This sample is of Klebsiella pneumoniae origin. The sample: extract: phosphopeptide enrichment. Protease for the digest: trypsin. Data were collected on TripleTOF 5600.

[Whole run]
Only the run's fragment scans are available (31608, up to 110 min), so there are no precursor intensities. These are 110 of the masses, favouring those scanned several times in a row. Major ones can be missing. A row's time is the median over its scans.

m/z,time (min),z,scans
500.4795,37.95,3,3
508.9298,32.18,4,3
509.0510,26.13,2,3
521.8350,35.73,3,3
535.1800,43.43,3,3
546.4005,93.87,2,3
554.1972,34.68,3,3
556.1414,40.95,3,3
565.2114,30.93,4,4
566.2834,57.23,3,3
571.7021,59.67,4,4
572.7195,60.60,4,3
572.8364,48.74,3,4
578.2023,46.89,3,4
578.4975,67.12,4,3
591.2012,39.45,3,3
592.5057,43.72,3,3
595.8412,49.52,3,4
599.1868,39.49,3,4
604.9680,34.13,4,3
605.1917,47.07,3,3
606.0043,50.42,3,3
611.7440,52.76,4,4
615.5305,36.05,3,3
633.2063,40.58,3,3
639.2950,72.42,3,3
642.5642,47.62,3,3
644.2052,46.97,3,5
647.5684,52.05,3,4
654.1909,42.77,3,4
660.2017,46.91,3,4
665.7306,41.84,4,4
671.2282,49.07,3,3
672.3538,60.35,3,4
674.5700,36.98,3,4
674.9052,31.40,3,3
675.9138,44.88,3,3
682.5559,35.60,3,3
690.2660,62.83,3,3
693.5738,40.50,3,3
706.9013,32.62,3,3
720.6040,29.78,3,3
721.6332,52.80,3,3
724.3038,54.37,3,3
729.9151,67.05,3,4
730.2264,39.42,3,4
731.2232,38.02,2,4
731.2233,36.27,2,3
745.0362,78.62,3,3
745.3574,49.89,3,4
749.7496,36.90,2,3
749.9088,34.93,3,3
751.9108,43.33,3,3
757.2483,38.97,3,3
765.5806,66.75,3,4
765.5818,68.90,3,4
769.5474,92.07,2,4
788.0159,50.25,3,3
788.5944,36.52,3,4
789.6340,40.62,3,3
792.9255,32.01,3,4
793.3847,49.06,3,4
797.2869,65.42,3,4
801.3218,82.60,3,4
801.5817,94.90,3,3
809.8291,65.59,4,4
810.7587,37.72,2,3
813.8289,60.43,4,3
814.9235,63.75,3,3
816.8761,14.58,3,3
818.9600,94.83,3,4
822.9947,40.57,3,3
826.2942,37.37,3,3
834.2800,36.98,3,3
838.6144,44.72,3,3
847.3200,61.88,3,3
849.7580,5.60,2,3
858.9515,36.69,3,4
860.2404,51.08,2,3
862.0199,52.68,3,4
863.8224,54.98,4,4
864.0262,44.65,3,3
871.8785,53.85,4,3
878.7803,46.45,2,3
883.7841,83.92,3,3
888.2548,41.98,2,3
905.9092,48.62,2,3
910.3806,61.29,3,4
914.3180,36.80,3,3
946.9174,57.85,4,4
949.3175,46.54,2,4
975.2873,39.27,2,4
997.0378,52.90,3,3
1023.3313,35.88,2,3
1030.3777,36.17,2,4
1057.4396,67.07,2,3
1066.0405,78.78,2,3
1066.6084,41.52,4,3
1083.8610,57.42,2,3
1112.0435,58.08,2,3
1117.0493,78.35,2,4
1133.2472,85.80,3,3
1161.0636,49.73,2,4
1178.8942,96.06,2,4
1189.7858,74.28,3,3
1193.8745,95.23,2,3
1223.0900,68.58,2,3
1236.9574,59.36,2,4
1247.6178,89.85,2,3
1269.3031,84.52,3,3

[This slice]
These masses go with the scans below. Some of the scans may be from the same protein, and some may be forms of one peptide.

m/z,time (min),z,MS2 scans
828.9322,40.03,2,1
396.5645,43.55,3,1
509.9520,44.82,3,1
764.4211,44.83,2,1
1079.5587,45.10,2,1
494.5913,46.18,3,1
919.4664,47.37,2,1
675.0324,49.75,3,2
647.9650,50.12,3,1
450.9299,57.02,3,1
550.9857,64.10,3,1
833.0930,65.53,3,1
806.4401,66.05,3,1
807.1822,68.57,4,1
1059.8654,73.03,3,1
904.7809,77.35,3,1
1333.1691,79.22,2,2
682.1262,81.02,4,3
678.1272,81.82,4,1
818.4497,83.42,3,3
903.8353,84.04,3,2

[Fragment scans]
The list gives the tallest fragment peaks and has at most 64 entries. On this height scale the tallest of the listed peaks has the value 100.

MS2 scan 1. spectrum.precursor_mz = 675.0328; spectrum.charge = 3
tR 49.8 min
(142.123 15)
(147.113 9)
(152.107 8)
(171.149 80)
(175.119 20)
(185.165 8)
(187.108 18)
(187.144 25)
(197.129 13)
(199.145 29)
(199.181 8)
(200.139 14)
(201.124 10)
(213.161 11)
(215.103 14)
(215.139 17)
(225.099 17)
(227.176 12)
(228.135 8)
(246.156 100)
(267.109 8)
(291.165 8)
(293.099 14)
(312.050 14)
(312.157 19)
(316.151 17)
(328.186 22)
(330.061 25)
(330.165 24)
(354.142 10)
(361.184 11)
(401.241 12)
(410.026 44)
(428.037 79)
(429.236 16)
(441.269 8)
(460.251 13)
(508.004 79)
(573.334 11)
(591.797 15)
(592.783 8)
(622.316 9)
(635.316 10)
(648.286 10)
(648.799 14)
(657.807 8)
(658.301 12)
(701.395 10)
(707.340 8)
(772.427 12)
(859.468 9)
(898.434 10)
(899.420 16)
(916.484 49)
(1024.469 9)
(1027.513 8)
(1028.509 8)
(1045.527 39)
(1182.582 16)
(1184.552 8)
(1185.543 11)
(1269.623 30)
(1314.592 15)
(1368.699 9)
Assignments: 175.119 (y1); 187.144 (a2); 197.129 (b2-H2O); 215.139 (b2); 246.156 (y2); 312.157 (b3-H2O); 316.151 (int TDV); 328.186 (int DVL); 330.165 (b3); 354.142 (int SHE); 361.184 (y3); 401.241 (a4); 429.236 (b4); 441.269 (int DVLL); 460.251 (y4); 573.334 (y5); 591.797 (y11++); 635.316 (y12++); 701.395 (y6); 772.427 (y7); 859.468 (y8); 916.484 (y9); 1027.513 (y10-H2O); 1028.509 (y10-NH3); 1045.527 (y10); 1182.582 (y11); 1269.623 (y12); 1368.699 (y13)
Candidate: LTDVLLVSHEGSAQIVDAR - probable, 90%

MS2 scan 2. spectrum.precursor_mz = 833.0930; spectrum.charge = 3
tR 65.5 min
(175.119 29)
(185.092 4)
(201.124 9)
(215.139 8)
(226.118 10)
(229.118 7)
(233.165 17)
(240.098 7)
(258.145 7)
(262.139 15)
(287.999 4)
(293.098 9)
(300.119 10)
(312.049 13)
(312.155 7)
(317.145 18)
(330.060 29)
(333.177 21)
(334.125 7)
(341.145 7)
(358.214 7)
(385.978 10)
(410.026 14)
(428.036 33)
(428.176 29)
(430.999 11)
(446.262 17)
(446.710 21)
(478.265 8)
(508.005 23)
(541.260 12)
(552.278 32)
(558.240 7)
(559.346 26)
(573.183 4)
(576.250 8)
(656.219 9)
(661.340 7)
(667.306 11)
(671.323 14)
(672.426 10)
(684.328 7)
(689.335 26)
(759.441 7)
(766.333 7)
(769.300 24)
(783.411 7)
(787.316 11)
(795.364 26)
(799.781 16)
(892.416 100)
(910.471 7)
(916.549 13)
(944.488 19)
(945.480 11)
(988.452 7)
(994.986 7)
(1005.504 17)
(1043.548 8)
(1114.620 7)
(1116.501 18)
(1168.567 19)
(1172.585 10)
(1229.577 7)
Assignments: 233.165 (a2); 262.139 (y2); 333.177 (y3); 446.262 (y4); 559.346 (y5); 672.426 (y6); 916.549 (y8); 944.488 (b9); 1043.548 (b10); 1114.620 (y10-H3PO4); 1172.585 (b11)
Candidate: FINKPDTGAVELES[Phospho]PFILLADK - probable, 90%

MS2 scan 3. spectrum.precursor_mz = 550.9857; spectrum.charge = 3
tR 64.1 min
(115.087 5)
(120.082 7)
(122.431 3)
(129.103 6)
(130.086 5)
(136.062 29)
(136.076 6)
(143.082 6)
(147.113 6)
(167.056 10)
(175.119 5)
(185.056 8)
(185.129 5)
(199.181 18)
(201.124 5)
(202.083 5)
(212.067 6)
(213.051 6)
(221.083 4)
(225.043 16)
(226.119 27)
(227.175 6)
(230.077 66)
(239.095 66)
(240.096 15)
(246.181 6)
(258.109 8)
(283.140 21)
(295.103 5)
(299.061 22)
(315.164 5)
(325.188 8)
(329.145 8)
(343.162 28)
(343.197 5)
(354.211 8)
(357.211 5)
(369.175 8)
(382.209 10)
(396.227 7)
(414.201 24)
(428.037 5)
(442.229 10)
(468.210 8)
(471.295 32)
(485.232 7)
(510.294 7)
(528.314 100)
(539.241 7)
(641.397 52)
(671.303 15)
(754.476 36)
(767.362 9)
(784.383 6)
Assignments: 115.087 (int AA-CO); 129.103 (y1-H2O); 130.086 (y1-NH3); 143.082 (int AA); 147.113 (y1); 185.129 (int LA); 199.181 (int II-CO); 202.083 (a2); 212.067 (b2-H2O); 213.051 (b2-NH3); 226.119 (int PQ); 227.175 (int II); 230.077 (b2); 246.181 (y2); 258.109 (int AAD); 283.140 (int GPQ); 315.164 (a3); 325.188 (int PQV); 329.145 (int AAAD); 343.162 (b3); 357.211 (y3-NH3); 382.209 (int GPQV); 396.227 (int LGPQ); 414.201 (b4); 468.210 (b5-NH3); 471.295 (y4); 485.232 (b5); 528.314 (y5); 539.241 (b6-NH3); 641.397 (y6); 671.303 (b7); 754.476 (y7); 767.362 (b8-NH3); 784.383 (b8)
Candidate: DNLAAADIILLGPQVK - confident, 99%

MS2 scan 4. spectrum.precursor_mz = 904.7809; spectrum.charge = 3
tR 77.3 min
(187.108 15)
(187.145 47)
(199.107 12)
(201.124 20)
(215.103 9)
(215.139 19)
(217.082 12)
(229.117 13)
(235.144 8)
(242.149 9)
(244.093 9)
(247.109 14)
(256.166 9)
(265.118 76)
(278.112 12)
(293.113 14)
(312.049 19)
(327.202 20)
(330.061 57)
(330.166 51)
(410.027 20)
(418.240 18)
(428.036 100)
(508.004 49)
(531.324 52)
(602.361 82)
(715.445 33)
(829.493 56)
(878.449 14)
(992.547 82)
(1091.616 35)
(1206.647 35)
Assignments: 187.108 (int DV-CO); 201.124 (int LD-CO); 215.103 (int DV); 229.117 (int LD); 256.166 (int ALA); 265.118 (a2); 278.112 (int YN); 293.113 (b2); 418.240 (y4); 531.324 (y5); 602.361 (y6); 715.445 (y7); 829.493 (y8); 992.547 (y9); 1091.616 (y10); 1206.647 (y11)
Candidate: EYFC[Carbamidomethyl]GLLHNC[Carbamidomethyl]VLDVYNLALATAR - probable, 90%

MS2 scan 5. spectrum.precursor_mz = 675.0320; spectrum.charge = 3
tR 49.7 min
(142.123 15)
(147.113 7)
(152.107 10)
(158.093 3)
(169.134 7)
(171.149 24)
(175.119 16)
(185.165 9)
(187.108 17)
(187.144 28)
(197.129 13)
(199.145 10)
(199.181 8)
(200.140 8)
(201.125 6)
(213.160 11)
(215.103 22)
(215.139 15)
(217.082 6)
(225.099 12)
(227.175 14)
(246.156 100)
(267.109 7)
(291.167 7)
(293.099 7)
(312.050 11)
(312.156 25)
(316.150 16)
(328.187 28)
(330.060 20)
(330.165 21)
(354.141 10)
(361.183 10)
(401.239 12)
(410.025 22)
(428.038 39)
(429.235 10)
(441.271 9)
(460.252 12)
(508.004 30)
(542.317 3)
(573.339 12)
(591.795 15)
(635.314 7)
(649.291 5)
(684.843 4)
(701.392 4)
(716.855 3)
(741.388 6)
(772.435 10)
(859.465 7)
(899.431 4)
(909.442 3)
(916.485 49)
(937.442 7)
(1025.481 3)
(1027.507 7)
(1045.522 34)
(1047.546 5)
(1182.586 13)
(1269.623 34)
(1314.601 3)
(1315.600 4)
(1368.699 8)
The same precursor as scan 1 and at about the same time. The peaks in common include scan 1's y8, y9, y10, y11, y11++, y12, y12++ and y13.
Assignments: 158.093 (y1-NH3); 175.119 (y1); 185.165 (int VL-CO); 187.108 (int VS); 187.144 (a2); 197.129 (b2-H2O); 199.181 (int LL-CO); 213.160 (int VL); 215.103 (int DV); 215.139 (b2); 217.082 (int TD); 225.099 (int SH); 227.175 (int LL); 246.156 (y2); 267.109 (int HE); 312.156 (b3-H2O); 316.150 (int TDV); 328.187 (int DVL); 330.165 (b3); 354.141 (int SHE); 361.183 (y3); 401.239 (a4); 429.235 (b4); 441.271 (int DVLL); 460.252 (y4); 542.317 (b5); 573.339 (y5); 591.795 (y11++); 635.314 (y12++); 684.843 (y13++); 701.392 (y6); 741.388 (y14++); 772.435 (y7); 859.465 (y8); 916.485 (y9); 1027.507 (y10-H2O); 1045.522 (y10); 1182.586 (y11); 1269.623 (y12); 1368.699 (y13)
Candidate: LTDVLLVSHEGSAQIVDAR - probable, 90%

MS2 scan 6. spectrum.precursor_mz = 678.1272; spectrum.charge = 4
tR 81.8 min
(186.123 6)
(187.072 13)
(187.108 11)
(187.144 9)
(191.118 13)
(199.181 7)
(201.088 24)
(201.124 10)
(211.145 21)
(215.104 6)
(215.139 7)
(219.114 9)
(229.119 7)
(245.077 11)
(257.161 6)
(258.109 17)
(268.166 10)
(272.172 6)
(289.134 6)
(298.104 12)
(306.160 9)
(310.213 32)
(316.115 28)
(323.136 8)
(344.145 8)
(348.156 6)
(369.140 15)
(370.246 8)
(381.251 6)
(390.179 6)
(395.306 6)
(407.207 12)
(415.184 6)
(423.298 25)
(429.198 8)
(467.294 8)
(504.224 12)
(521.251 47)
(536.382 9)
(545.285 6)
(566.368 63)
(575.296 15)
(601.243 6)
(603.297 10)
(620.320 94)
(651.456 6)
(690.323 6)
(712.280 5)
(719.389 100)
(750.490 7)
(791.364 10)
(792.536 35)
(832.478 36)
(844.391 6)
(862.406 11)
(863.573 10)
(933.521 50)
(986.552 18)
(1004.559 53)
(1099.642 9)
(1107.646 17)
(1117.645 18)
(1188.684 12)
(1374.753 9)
Assignments: 186.123 (int GK); 187.072 (int EG); 187.108 (int DV-CO); 187.144 (int TL-CO); 201.088 (int AE); 201.124 (int VE-CO); 211.145 (int PL); 215.104 (int DV); 215.139 (int TL); 229.119 (int VE); 245.077 (int ED); 257.161 (b3); 258.109 (int GEA); 289.134 (y2-NH3); 298.104 (int AED-H2O); 306.160 (y2); 310.213 (int PLV); 316.115 (int AED); 344.145 (int EDV); 390.179 (y3-NH3); 407.207 (y3); 415.184 (int AEDV); 423.298 (int PLVI); 429.198 (int IAED); 467.294 (b5); 504.224 (y4-NH3); 521.251 (y4); 536.382 (int PLVII); 566.368 (b6); 603.297 (y5-NH3); 620.320 (y5); 719.389 (y6); 792.536 (b8); 832.478 (y7); 863.573 (b9); 933.521 (y8); 986.552 (y9-H2O); 1004.559 (y9); 1107.646 (b11); 1117.645 (y10); 1188.684 (y11); 1374.753 (y13)
Candidate: AGKPLVIIAEDVEGEALATLVVNTMR - confident, 99%

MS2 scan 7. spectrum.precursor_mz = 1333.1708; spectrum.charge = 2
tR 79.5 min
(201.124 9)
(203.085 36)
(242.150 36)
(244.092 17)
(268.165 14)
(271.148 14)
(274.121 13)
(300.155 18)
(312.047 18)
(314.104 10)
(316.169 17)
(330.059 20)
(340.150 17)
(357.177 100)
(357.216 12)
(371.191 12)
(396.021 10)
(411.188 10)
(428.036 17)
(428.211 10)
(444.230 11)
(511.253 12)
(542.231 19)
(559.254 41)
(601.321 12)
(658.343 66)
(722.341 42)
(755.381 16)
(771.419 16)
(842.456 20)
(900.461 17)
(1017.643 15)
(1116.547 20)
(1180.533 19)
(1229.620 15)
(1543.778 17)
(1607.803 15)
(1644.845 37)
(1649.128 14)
Assignments: 203.085 (b2); 300.155 (int DIA); 316.169 (b3); 357.177 (int LQD); 428.211 (int QDIA); 444.230 (b4); 542.231 (b5-NH3); 559.254 (b5); 601.321 (y5-CH4SO); 658.343 (y6-CH4SO); 722.341 (y6); 900.461 (y8-CH4SO); 1116.547 (y10-CH4SO); 1180.533 (y10); 1229.620 (y11-CH4SO); 1543.778 (y15-CH4SO); 1607.803 (y15)
Candidate: AMLQDIATLTGGTVISEEIGM[Oxidation]ELEK - probable, 90%

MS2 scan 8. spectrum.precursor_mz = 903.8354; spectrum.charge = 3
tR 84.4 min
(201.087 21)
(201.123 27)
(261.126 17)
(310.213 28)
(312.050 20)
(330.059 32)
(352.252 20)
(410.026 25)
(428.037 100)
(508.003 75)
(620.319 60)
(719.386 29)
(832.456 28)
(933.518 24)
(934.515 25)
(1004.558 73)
Same neutral mass as scan 6, at another charge, but 3 min later. The peaks in common include scan 6's y5, y6, y8 and y9.
Assignments: 261.126 (y4++); 310.213 (int PLV); 620.319 (y5); 719.386 (y6); 933.518 (y8); 934.515 (y8 isotope); 1004.558 (y9)
Candidate: AGKPLVIIAEDVEGEALATLVVNTMR - possible, 60%; other - possible, 40%

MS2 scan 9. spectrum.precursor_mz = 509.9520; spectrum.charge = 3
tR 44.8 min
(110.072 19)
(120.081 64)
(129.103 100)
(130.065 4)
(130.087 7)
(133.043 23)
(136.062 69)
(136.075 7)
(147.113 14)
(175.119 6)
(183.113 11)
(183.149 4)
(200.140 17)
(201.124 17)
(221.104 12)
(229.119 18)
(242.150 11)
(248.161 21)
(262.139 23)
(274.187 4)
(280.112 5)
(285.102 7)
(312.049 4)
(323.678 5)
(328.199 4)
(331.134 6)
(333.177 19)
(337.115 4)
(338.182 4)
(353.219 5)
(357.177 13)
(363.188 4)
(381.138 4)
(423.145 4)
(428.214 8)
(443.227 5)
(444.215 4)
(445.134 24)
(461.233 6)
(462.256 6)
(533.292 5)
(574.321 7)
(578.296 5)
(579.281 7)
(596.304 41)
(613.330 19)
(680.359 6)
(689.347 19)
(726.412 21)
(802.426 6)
Assignments: 262.139 (y2); 328.199 (int QAK); 333.177 (y3); 353.219 (b3-H2O); 357.177 (int DLQ); 428.214 (int DLQA); 443.227 (y4-H2O); 444.215 (y4-NH3); 461.233 (y4); 574.321 (y5); 596.304 (b5-NH3); 613.330 (b5); 689.347 (y6); 726.412 (b6); 802.426 (y7)
Candidate: KLEQNILDLQAKD - confident, 99%

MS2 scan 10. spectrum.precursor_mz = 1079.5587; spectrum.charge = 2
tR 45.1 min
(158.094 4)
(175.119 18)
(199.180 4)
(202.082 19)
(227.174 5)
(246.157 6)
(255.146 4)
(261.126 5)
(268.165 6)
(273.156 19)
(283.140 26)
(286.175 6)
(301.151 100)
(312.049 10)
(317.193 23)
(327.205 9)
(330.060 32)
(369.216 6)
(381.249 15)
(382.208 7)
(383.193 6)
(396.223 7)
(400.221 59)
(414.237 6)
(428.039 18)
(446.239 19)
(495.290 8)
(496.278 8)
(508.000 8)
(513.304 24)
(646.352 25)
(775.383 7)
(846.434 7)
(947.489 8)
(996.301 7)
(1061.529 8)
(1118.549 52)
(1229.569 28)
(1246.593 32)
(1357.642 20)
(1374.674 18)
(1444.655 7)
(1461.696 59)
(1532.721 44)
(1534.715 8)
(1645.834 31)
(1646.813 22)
Assignments: 158.094 (y1-NH3); 175.119 (y1); 199.180 (int IL-CO); 202.082 (b2); 227.174 (int IL); 246.157 (y2); 268.165 (int SVV-H2O); 273.156 (a3); 283.140 (b3-H2O); 286.175 (int SVV); 301.151 (b3); 317.193 (y3); 382.208 (b4-H2O); 383.193 (b4-NH3); 400.221 (b4); 446.239 (y4); 495.290 (b5-H2O); 496.278 (b5-NH3); 513.304 (b5); 646.352 (y6); 775.383 (y7); 846.434 (y8); 947.489 (y9); 1061.529 (y10); 1118.549 (y11); 1229.569 (y12-NH3); 1246.593 (y12); 1357.642 (y13-NH3); 1374.674 (y13); 1444.655 (y14-NH3); 1461.696 (y14); 1532.721 (y15); 1645.834 (y16)
Candidate: NSVVILASQQGNTAETVEAAR - confident, 99%

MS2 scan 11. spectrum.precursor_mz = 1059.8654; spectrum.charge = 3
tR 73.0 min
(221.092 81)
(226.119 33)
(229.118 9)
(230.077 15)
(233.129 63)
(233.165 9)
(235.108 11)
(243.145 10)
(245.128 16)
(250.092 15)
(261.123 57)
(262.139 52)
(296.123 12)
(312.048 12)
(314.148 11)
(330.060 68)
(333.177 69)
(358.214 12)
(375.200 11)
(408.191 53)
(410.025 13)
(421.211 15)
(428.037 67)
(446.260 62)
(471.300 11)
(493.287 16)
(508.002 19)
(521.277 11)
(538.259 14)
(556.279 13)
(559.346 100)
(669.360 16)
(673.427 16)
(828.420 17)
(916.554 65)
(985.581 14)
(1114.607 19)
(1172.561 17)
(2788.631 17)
Compared with scan 2, this peptide measures about 680.32 Da heavier. Recurring here: that scan's y2, y3, y4, y5 and y8.
Assignments: 221.092 (b2); 229.118 (int VE); 233.129 (int PY-CO); 243.145 (int NK); 245.128 (int PF); 261.123 (int PY); 262.139 (y2); 333.177 (y3); 358.214 (int PFI); 375.200 (int FIN); 408.191 (int PYF); 421.211 (b4); 446.260 (y4); 471.300 (int PFIL); 493.287 (y9-H3PO4++); 521.277 (int PYFI); 559.346 (y5); 916.554 (y8); 985.581 (y9-H3PO4); 1114.607 (y10-H3PO4)
Candidate: GYLSPYFINKPDTGAVELES[Phospho]PFILLADK - probable, 90%

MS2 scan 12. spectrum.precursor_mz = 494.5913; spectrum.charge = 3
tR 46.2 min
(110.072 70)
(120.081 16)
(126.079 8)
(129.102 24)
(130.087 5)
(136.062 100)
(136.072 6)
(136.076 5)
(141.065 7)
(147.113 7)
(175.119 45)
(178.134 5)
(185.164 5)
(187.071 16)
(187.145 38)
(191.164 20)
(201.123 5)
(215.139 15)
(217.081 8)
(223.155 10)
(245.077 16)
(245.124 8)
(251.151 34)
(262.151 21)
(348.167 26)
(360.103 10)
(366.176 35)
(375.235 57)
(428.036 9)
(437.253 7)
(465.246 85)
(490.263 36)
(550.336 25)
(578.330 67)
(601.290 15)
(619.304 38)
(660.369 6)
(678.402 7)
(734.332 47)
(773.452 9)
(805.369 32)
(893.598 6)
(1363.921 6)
Assignments: 110.072 (imm H); 126.079 (b2++); 175.119 (y1); 187.071 (int AD); 201.123 (int LS); 217.081 (int DE-CO); 223.155 (a2); 245.077 (int DE); 245.124 (y2-NH3); 251.151 (b2); 262.151 (y2); 348.167 (b3-H2O); 360.103 (int DED); 366.176 (b3); 375.235 (y3); 437.253 (a4); 465.246 (b4); 490.263 (y4); 550.336 (a5); 578.330 (b5); 601.290 (y5-H2O); 619.304 (y5); 734.332 (y6); 805.369 (y7)
Candidate: HLDVLVADEDLSR - confident, 99%

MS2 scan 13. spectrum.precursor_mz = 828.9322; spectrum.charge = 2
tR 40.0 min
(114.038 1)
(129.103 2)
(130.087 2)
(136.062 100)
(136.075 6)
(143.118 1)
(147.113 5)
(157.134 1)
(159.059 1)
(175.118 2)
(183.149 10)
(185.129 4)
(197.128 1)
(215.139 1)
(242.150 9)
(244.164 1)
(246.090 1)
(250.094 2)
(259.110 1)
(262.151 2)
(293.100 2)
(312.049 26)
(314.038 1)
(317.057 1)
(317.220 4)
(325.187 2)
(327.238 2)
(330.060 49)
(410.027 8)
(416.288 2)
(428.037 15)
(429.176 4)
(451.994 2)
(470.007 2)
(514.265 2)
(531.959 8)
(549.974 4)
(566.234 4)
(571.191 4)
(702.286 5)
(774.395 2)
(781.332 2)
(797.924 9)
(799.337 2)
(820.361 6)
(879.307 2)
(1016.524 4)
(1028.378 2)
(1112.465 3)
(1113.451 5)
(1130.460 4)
Assignments: 129.103 (y1-H2O); 130.087 (y1-NH3); 147.113 (y1); 157.134 (a2); 185.129 (b2); 242.150 (b3); 317.220 (y3); 416.288 (y4)
Candidate: LAGLTGQNEDQNVGIK - probable, 90%

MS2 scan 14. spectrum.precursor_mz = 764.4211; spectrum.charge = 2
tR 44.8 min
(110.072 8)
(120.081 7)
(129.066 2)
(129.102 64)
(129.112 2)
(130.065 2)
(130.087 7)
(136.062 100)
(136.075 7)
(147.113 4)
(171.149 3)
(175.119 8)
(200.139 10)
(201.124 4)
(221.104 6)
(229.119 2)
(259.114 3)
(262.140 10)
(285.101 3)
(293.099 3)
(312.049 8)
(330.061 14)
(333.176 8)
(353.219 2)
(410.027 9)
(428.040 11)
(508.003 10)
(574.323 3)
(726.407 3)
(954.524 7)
Same neutral mass as scan 9, in a different charge state and at about the same time. Shared peaks include that scan's b6, y2, y3 and y5.
Assignments: 262.140 (y2); 333.176 (y3); 353.219 (b3-H2O); 574.323 (y5); 726.407 (b6); 954.524 (b8)
Candidate: KLEQNILDLQAKD - probable, 90%

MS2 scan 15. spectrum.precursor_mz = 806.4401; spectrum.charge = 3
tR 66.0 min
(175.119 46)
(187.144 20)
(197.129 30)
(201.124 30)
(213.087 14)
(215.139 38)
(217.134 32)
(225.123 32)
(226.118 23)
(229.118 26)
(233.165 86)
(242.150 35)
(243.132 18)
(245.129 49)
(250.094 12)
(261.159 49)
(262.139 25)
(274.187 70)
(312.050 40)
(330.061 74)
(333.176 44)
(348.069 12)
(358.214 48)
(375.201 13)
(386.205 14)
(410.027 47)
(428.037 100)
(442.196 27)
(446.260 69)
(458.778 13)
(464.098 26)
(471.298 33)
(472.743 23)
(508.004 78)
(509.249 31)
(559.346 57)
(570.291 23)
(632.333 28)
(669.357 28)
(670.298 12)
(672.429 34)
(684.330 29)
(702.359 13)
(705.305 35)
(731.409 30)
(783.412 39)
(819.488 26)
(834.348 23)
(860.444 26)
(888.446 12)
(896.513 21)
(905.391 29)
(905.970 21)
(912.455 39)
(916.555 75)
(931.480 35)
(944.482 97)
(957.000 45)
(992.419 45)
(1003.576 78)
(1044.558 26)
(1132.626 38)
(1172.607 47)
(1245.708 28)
Compared with scan 2, this peptide measures about 79.96 Da lighter. The peaks in common include that scan's b9, b11, y2, y3, y4, y5, y6 and y8.
Assignments: 233.165 (a2); 261.159 (b2); 262.139 (y2); 333.176 (y3); 358.214 (int PFI); 375.201 (b3); 442.196 (int PDTGA); 446.260 (y4); 458.778 (y8++); 471.298 (int PFIL); 472.743 (b9++); 559.346 (y5); 672.429 (y6); 819.488 (y7); 916.555 (y8); 944.482 (b9); 1003.576 (y9); 1132.626 (y10); 1172.607 (b11); 1245.708 (y11)
Candidate: FINKPDTGAVELESPFILLADK - confident, 99%

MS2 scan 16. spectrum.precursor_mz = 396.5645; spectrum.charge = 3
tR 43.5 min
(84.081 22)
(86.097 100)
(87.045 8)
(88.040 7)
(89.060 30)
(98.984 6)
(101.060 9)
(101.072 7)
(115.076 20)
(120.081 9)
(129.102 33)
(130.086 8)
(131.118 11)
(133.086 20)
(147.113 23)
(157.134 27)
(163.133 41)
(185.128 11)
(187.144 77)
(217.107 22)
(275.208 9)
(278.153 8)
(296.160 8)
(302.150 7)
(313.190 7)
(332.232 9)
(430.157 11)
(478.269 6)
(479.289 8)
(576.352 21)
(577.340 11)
Assignments: 84.081 (imm K-NH3); 86.097 (imm L/I); 88.040 (imm D); 101.072 (imm Q); 120.081 (imm F); 129.102 (y1-H2O); 130.086 (y1-NH3); 147.113 (y1); 275.208 (y2); 296.160 (b3-NH3); 302.150 (int PFG); 313.190 (b3); 332.232 (y3); 479.289 (y4); 576.352 (y5)
Candidate: LQALADPFGKK - confident, 98%

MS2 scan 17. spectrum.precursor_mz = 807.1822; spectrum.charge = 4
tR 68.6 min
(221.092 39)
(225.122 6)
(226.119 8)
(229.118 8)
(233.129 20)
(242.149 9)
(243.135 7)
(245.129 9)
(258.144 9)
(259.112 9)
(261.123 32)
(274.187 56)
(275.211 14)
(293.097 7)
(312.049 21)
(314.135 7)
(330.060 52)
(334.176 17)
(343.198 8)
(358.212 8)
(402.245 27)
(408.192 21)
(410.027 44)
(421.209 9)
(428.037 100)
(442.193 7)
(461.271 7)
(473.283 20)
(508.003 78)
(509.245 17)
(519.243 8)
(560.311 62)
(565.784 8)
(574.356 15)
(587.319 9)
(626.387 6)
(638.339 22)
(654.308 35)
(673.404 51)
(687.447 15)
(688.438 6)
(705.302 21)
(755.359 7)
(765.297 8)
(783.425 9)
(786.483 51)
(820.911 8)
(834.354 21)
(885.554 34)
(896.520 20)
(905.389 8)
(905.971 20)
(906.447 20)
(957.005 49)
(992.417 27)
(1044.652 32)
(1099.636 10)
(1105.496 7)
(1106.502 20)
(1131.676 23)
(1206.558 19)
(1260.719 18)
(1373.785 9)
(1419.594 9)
Assignments: 221.092 (b2); 275.211 (y2); 334.176 (b3); 421.209 (b4); 461.271 (y4); 574.356 (y5); 1044.652 (y9); 1131.676 (y10); 1260.719 (y11)
Candidate: GYLSPYFINKPDTGAVELESPFILLADKK - probable, 90%

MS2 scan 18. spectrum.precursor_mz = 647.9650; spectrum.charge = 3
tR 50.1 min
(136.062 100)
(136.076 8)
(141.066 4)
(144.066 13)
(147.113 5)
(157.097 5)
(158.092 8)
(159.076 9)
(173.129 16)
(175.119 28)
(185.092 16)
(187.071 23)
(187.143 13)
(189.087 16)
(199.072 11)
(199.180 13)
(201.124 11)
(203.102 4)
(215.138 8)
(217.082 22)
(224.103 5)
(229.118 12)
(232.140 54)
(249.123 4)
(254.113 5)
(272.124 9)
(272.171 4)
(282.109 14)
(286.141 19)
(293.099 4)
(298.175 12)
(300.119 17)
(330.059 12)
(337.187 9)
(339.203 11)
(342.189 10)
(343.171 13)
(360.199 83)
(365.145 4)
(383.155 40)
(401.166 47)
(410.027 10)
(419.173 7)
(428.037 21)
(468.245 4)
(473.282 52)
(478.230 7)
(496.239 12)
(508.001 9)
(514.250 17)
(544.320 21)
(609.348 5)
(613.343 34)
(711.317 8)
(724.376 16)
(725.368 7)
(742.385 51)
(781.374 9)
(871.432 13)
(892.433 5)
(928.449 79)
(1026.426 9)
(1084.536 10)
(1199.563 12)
Assignments: 157.097 (int GV); 158.092 (y1-NH3); 159.076 (int GE-CO); 175.119 (y1); 185.092 (int TT-H2O); 187.071 (int GE); 187.143 (int TI-CO); 189.087 (a2); 199.072 (b2-H2O); 201.124 (int ID-CO); 203.102 (int TT); 215.138 (int TI); 217.082 (b2); 229.118 (int ID); 232.140 (y2); 272.124 (int DGV); 286.141 (int IDG); 300.119 (b3-H2O); 342.189 (y3-H2O); 343.171 (y3-NH3); 360.199 (y3); 401.166 (b4-H2O); 419.173 (b4); 473.282 (y4); 514.250 (b5-H2O); 544.320 (y5); 613.343 (y6-H3PO4); 711.317 (y6); 742.385 (y7-H3PO4); 871.432 (y8-H3PO4); 928.449 (y9-H3PO4); 1026.426 (y9); 1199.563 (y12-H3PO4)
Candidate: DTTTIIDGVGEES[Phospho]AIQGR - confident, 99%

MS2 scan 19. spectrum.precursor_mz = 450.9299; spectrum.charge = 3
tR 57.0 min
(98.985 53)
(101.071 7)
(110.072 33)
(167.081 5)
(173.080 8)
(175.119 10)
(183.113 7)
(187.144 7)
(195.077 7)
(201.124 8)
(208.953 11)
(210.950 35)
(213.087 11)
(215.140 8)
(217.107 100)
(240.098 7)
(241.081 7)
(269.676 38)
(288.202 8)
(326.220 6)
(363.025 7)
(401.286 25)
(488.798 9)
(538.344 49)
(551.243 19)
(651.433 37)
Assignments: 101.071 (a1); 110.072 (imm H); 175.119 (y1); 187.144 (int TL-CO); 215.140 (int TL); 240.098 (b2-H2O); 241.081 (b2-NH3); 269.676 (y4++); 288.202 (y2); 326.220 (y5++); 401.286 (y3); 488.798 (y8-H2O++); 538.344 (y4); 651.433 (y5)
Candidate: QEVETLLHLIR - confident, 99%

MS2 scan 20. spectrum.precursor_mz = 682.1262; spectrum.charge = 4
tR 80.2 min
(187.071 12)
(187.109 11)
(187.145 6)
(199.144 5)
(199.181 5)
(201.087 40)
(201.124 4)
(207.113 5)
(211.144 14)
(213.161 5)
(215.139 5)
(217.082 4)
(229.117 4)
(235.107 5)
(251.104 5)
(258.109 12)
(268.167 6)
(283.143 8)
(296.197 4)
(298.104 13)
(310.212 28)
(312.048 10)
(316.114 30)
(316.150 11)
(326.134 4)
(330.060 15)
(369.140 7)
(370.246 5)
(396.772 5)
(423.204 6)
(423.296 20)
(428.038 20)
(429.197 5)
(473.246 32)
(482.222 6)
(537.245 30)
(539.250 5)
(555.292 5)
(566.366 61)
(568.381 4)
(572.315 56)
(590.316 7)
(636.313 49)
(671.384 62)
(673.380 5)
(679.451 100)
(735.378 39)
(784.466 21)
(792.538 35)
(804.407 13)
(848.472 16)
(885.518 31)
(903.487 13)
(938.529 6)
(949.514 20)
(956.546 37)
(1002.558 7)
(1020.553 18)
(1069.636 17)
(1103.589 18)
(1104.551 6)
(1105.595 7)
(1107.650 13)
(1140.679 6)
Against scan 6, the neutral mass is about 16.00 Da heavier. Shared peaks include scan 6's b6, b8 and b11. Moved by the same mass: scan 6's y3 to 423.204, y4 to 537.245, y5 to 636.313, y6 to 735.378, y7 to 848.472.
Assignments: 258.109 (int GEA); 298.104 (int AED-H2O); 310.212 (int PLV); 316.114 (int AED); 396.772 (b8++); 423.204 (y3); 423.296 (int PLVI); 429.197 (int IAED); 473.246 (y4-CH4SO); 537.245 (y4); 566.366 (b6); 572.315 (y5-CH4SO); 636.313 (y5); 671.384 (y6-CH4SO); 679.451 (b7); 735.378 (y6); 784.466 (y7-CH4SO); 792.538 (b8); 848.472 (y7); 885.518 (y8-CH4SO); 949.514 (y8); 1020.553 (y9); 1069.636 (y10-CH4SO); 1107.650 (b11); 1140.679 (y11-CH4SO)
Candidate: AGKPLVIIAEDVEGEALATLVVNTM[Oxidation]R - probable, 90%

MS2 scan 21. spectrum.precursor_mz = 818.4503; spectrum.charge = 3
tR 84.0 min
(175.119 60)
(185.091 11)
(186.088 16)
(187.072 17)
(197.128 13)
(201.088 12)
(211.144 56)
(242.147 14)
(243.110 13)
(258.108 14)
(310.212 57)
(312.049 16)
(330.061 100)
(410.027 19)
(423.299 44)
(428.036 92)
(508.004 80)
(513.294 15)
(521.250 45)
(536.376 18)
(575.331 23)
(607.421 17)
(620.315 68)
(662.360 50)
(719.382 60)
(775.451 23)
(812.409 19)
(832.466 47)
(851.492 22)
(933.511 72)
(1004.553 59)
Relative to scan 6, the neutral mass is about 256.15 Da lighter. Shared peaks include that scan's y4, y5, y6, y7, y8 and y9. Shifted by that mass: that scan's b5 to 211.144 (b2 here), b6 to 310.212 (b3 here), b8 to 536.376 (b5 here), b9 to 607.421 (b6 here), b11 to 851.492 (b8 here).
Assignments: 175.119 (y1); 187.072 (int EG); 201.088 (int AE); 211.144 (b2); 258.108 (int GEA); 310.212 (b3); 423.299 (b4); 521.250 (y4); 536.376 (b5); 607.421 (b6); 620.315 (y5); 719.382 (y6); 832.466 (y7); 851.492 (b8); 933.511 (y8); 1004.553 (y9)
Candidate: PLVIIAEDVEGEALATLVVNTMR - confident, 99%

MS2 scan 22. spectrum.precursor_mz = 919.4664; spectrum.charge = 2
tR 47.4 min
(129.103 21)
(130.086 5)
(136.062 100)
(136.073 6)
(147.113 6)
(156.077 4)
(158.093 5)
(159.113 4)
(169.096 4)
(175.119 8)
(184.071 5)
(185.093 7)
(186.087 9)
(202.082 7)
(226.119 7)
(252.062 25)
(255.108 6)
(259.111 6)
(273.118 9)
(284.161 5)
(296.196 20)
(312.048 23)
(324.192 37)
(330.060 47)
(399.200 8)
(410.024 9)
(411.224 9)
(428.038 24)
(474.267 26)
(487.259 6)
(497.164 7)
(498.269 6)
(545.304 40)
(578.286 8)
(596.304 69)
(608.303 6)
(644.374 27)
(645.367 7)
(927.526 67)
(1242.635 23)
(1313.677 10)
Assignments: 129.103 (y1-H2O); 130.086 (y1-NH3); 147.113 (y1); 158.093 (int NA-CO); 184.071 (int SN-H2O); 185.093 (int PS); 186.087 (int NA); 202.082 (int SN); 255.108 (int SNA-H2O); 273.118 (int SNA); 284.161 (int PSV); 296.196 (a3); 324.192 (b3); 399.200 (int VANN); 411.224 (b4); 474.267 (y4); 545.304 (y5); 596.304 (b6); 644.374 (y6); 927.526 (y9); 1242.635 (y12); 1313.677 (y13)
Candidate: [Gln->pyro-Glu]-QIVSNAGEEPSVVANNVK - confident, 99%

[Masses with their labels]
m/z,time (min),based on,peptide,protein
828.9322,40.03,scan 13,LAGLTGQNEDQNVGIK,groEL
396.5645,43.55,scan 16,LQALADPFGKK,PTS sugar transporter subunit IIB (A0A939SUK3)
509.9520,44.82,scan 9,KLEQNILDLQAKD,slyA
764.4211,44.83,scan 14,KLEQNILDLQAKD,slyA
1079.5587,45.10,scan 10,NSVVILASQQGNTAETVEAAR,Phosphosugar isomerase (A0A378CD66)
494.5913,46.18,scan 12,HLDVLVADEDLSR,ATP-dependent protease ATPase subunit HslU (A0A4P0XKM2)
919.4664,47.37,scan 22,[Gln->pyro-Glu]-QIVSNAGEEPSVVANNVK,groEL
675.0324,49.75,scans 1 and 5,LTDVLLVSHEGSAQIVDAR,-
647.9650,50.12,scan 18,DTTTIIDGVGEES[Phospho]AIQGR,groEL
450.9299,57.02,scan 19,QEVETLLHLIR,slyA
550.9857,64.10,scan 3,DNLAAADIILLGPQVK,PTS sugar transporter subunit IIB (A0A939SUK3)
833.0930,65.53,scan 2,FINKPDTGAVELES[Phospho]PFILLADK,groEL
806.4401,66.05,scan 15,FINKPDTGAVELESPFILLADK,groEL
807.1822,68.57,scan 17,GYLSPYFINKPDTGAVELESPFILLADKK,groEL
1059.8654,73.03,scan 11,GYLSPYFINKPDTGAVELES[Phospho]PFILLADK,groEL
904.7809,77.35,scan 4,EYFC[Carbamidomethyl]GLLHNC[Carbamidomethyl]VLDVYNLALATAR,Phosphosugar isomerase (A0A378CD66)
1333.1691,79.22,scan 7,AMLQDIATLTGGTVISEEIGM[Oxidation]ELEK,groEL
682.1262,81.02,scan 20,AGKPLVIIAEDVEGEALATLVVNTM[Oxidation]R,groEL
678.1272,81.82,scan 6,AGKPLVIIAEDVEGEALATLVVNTMR,groEL
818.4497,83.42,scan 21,PLVIIAEDVEGEALATLVVNTMR,groEL
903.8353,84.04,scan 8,AGKPLVIIAEDVEGEALATLVVNTMR (uncertain),"groEL, if the peptide is right"

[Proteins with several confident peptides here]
- Scans 2, 6, 7, 11, 13, 15, 17, 18, 20, 21 and 22: 9 peptides of Chaperonin GroEL (groEL, A6TH53). These scans cover residues 198-226, 243-268, 287-311, 328-345, 426-441 and 453-470 of its 548 residues. Scan 8 may belong here too.
- Scans 3 and 16: 2 peptides of PTS sugar transporter subunit IIB (J4734_14625, A0A939SUK3). These scans cover residues 33-48 and 54-64 of its 90 residues.
- Scans 4 and 10: 2 peptides of Phosphosugar isomerase (frlB_1, A0A378CD66). These scans cover residues 71-91 and 291-313 of its 328 residues.
- Scans 9, 14 and 19: 2 peptides of Transcriptional regulator SlyA (slyA, A0A5D3K4C4). These scans cover residues 123-146 of its 146 residues.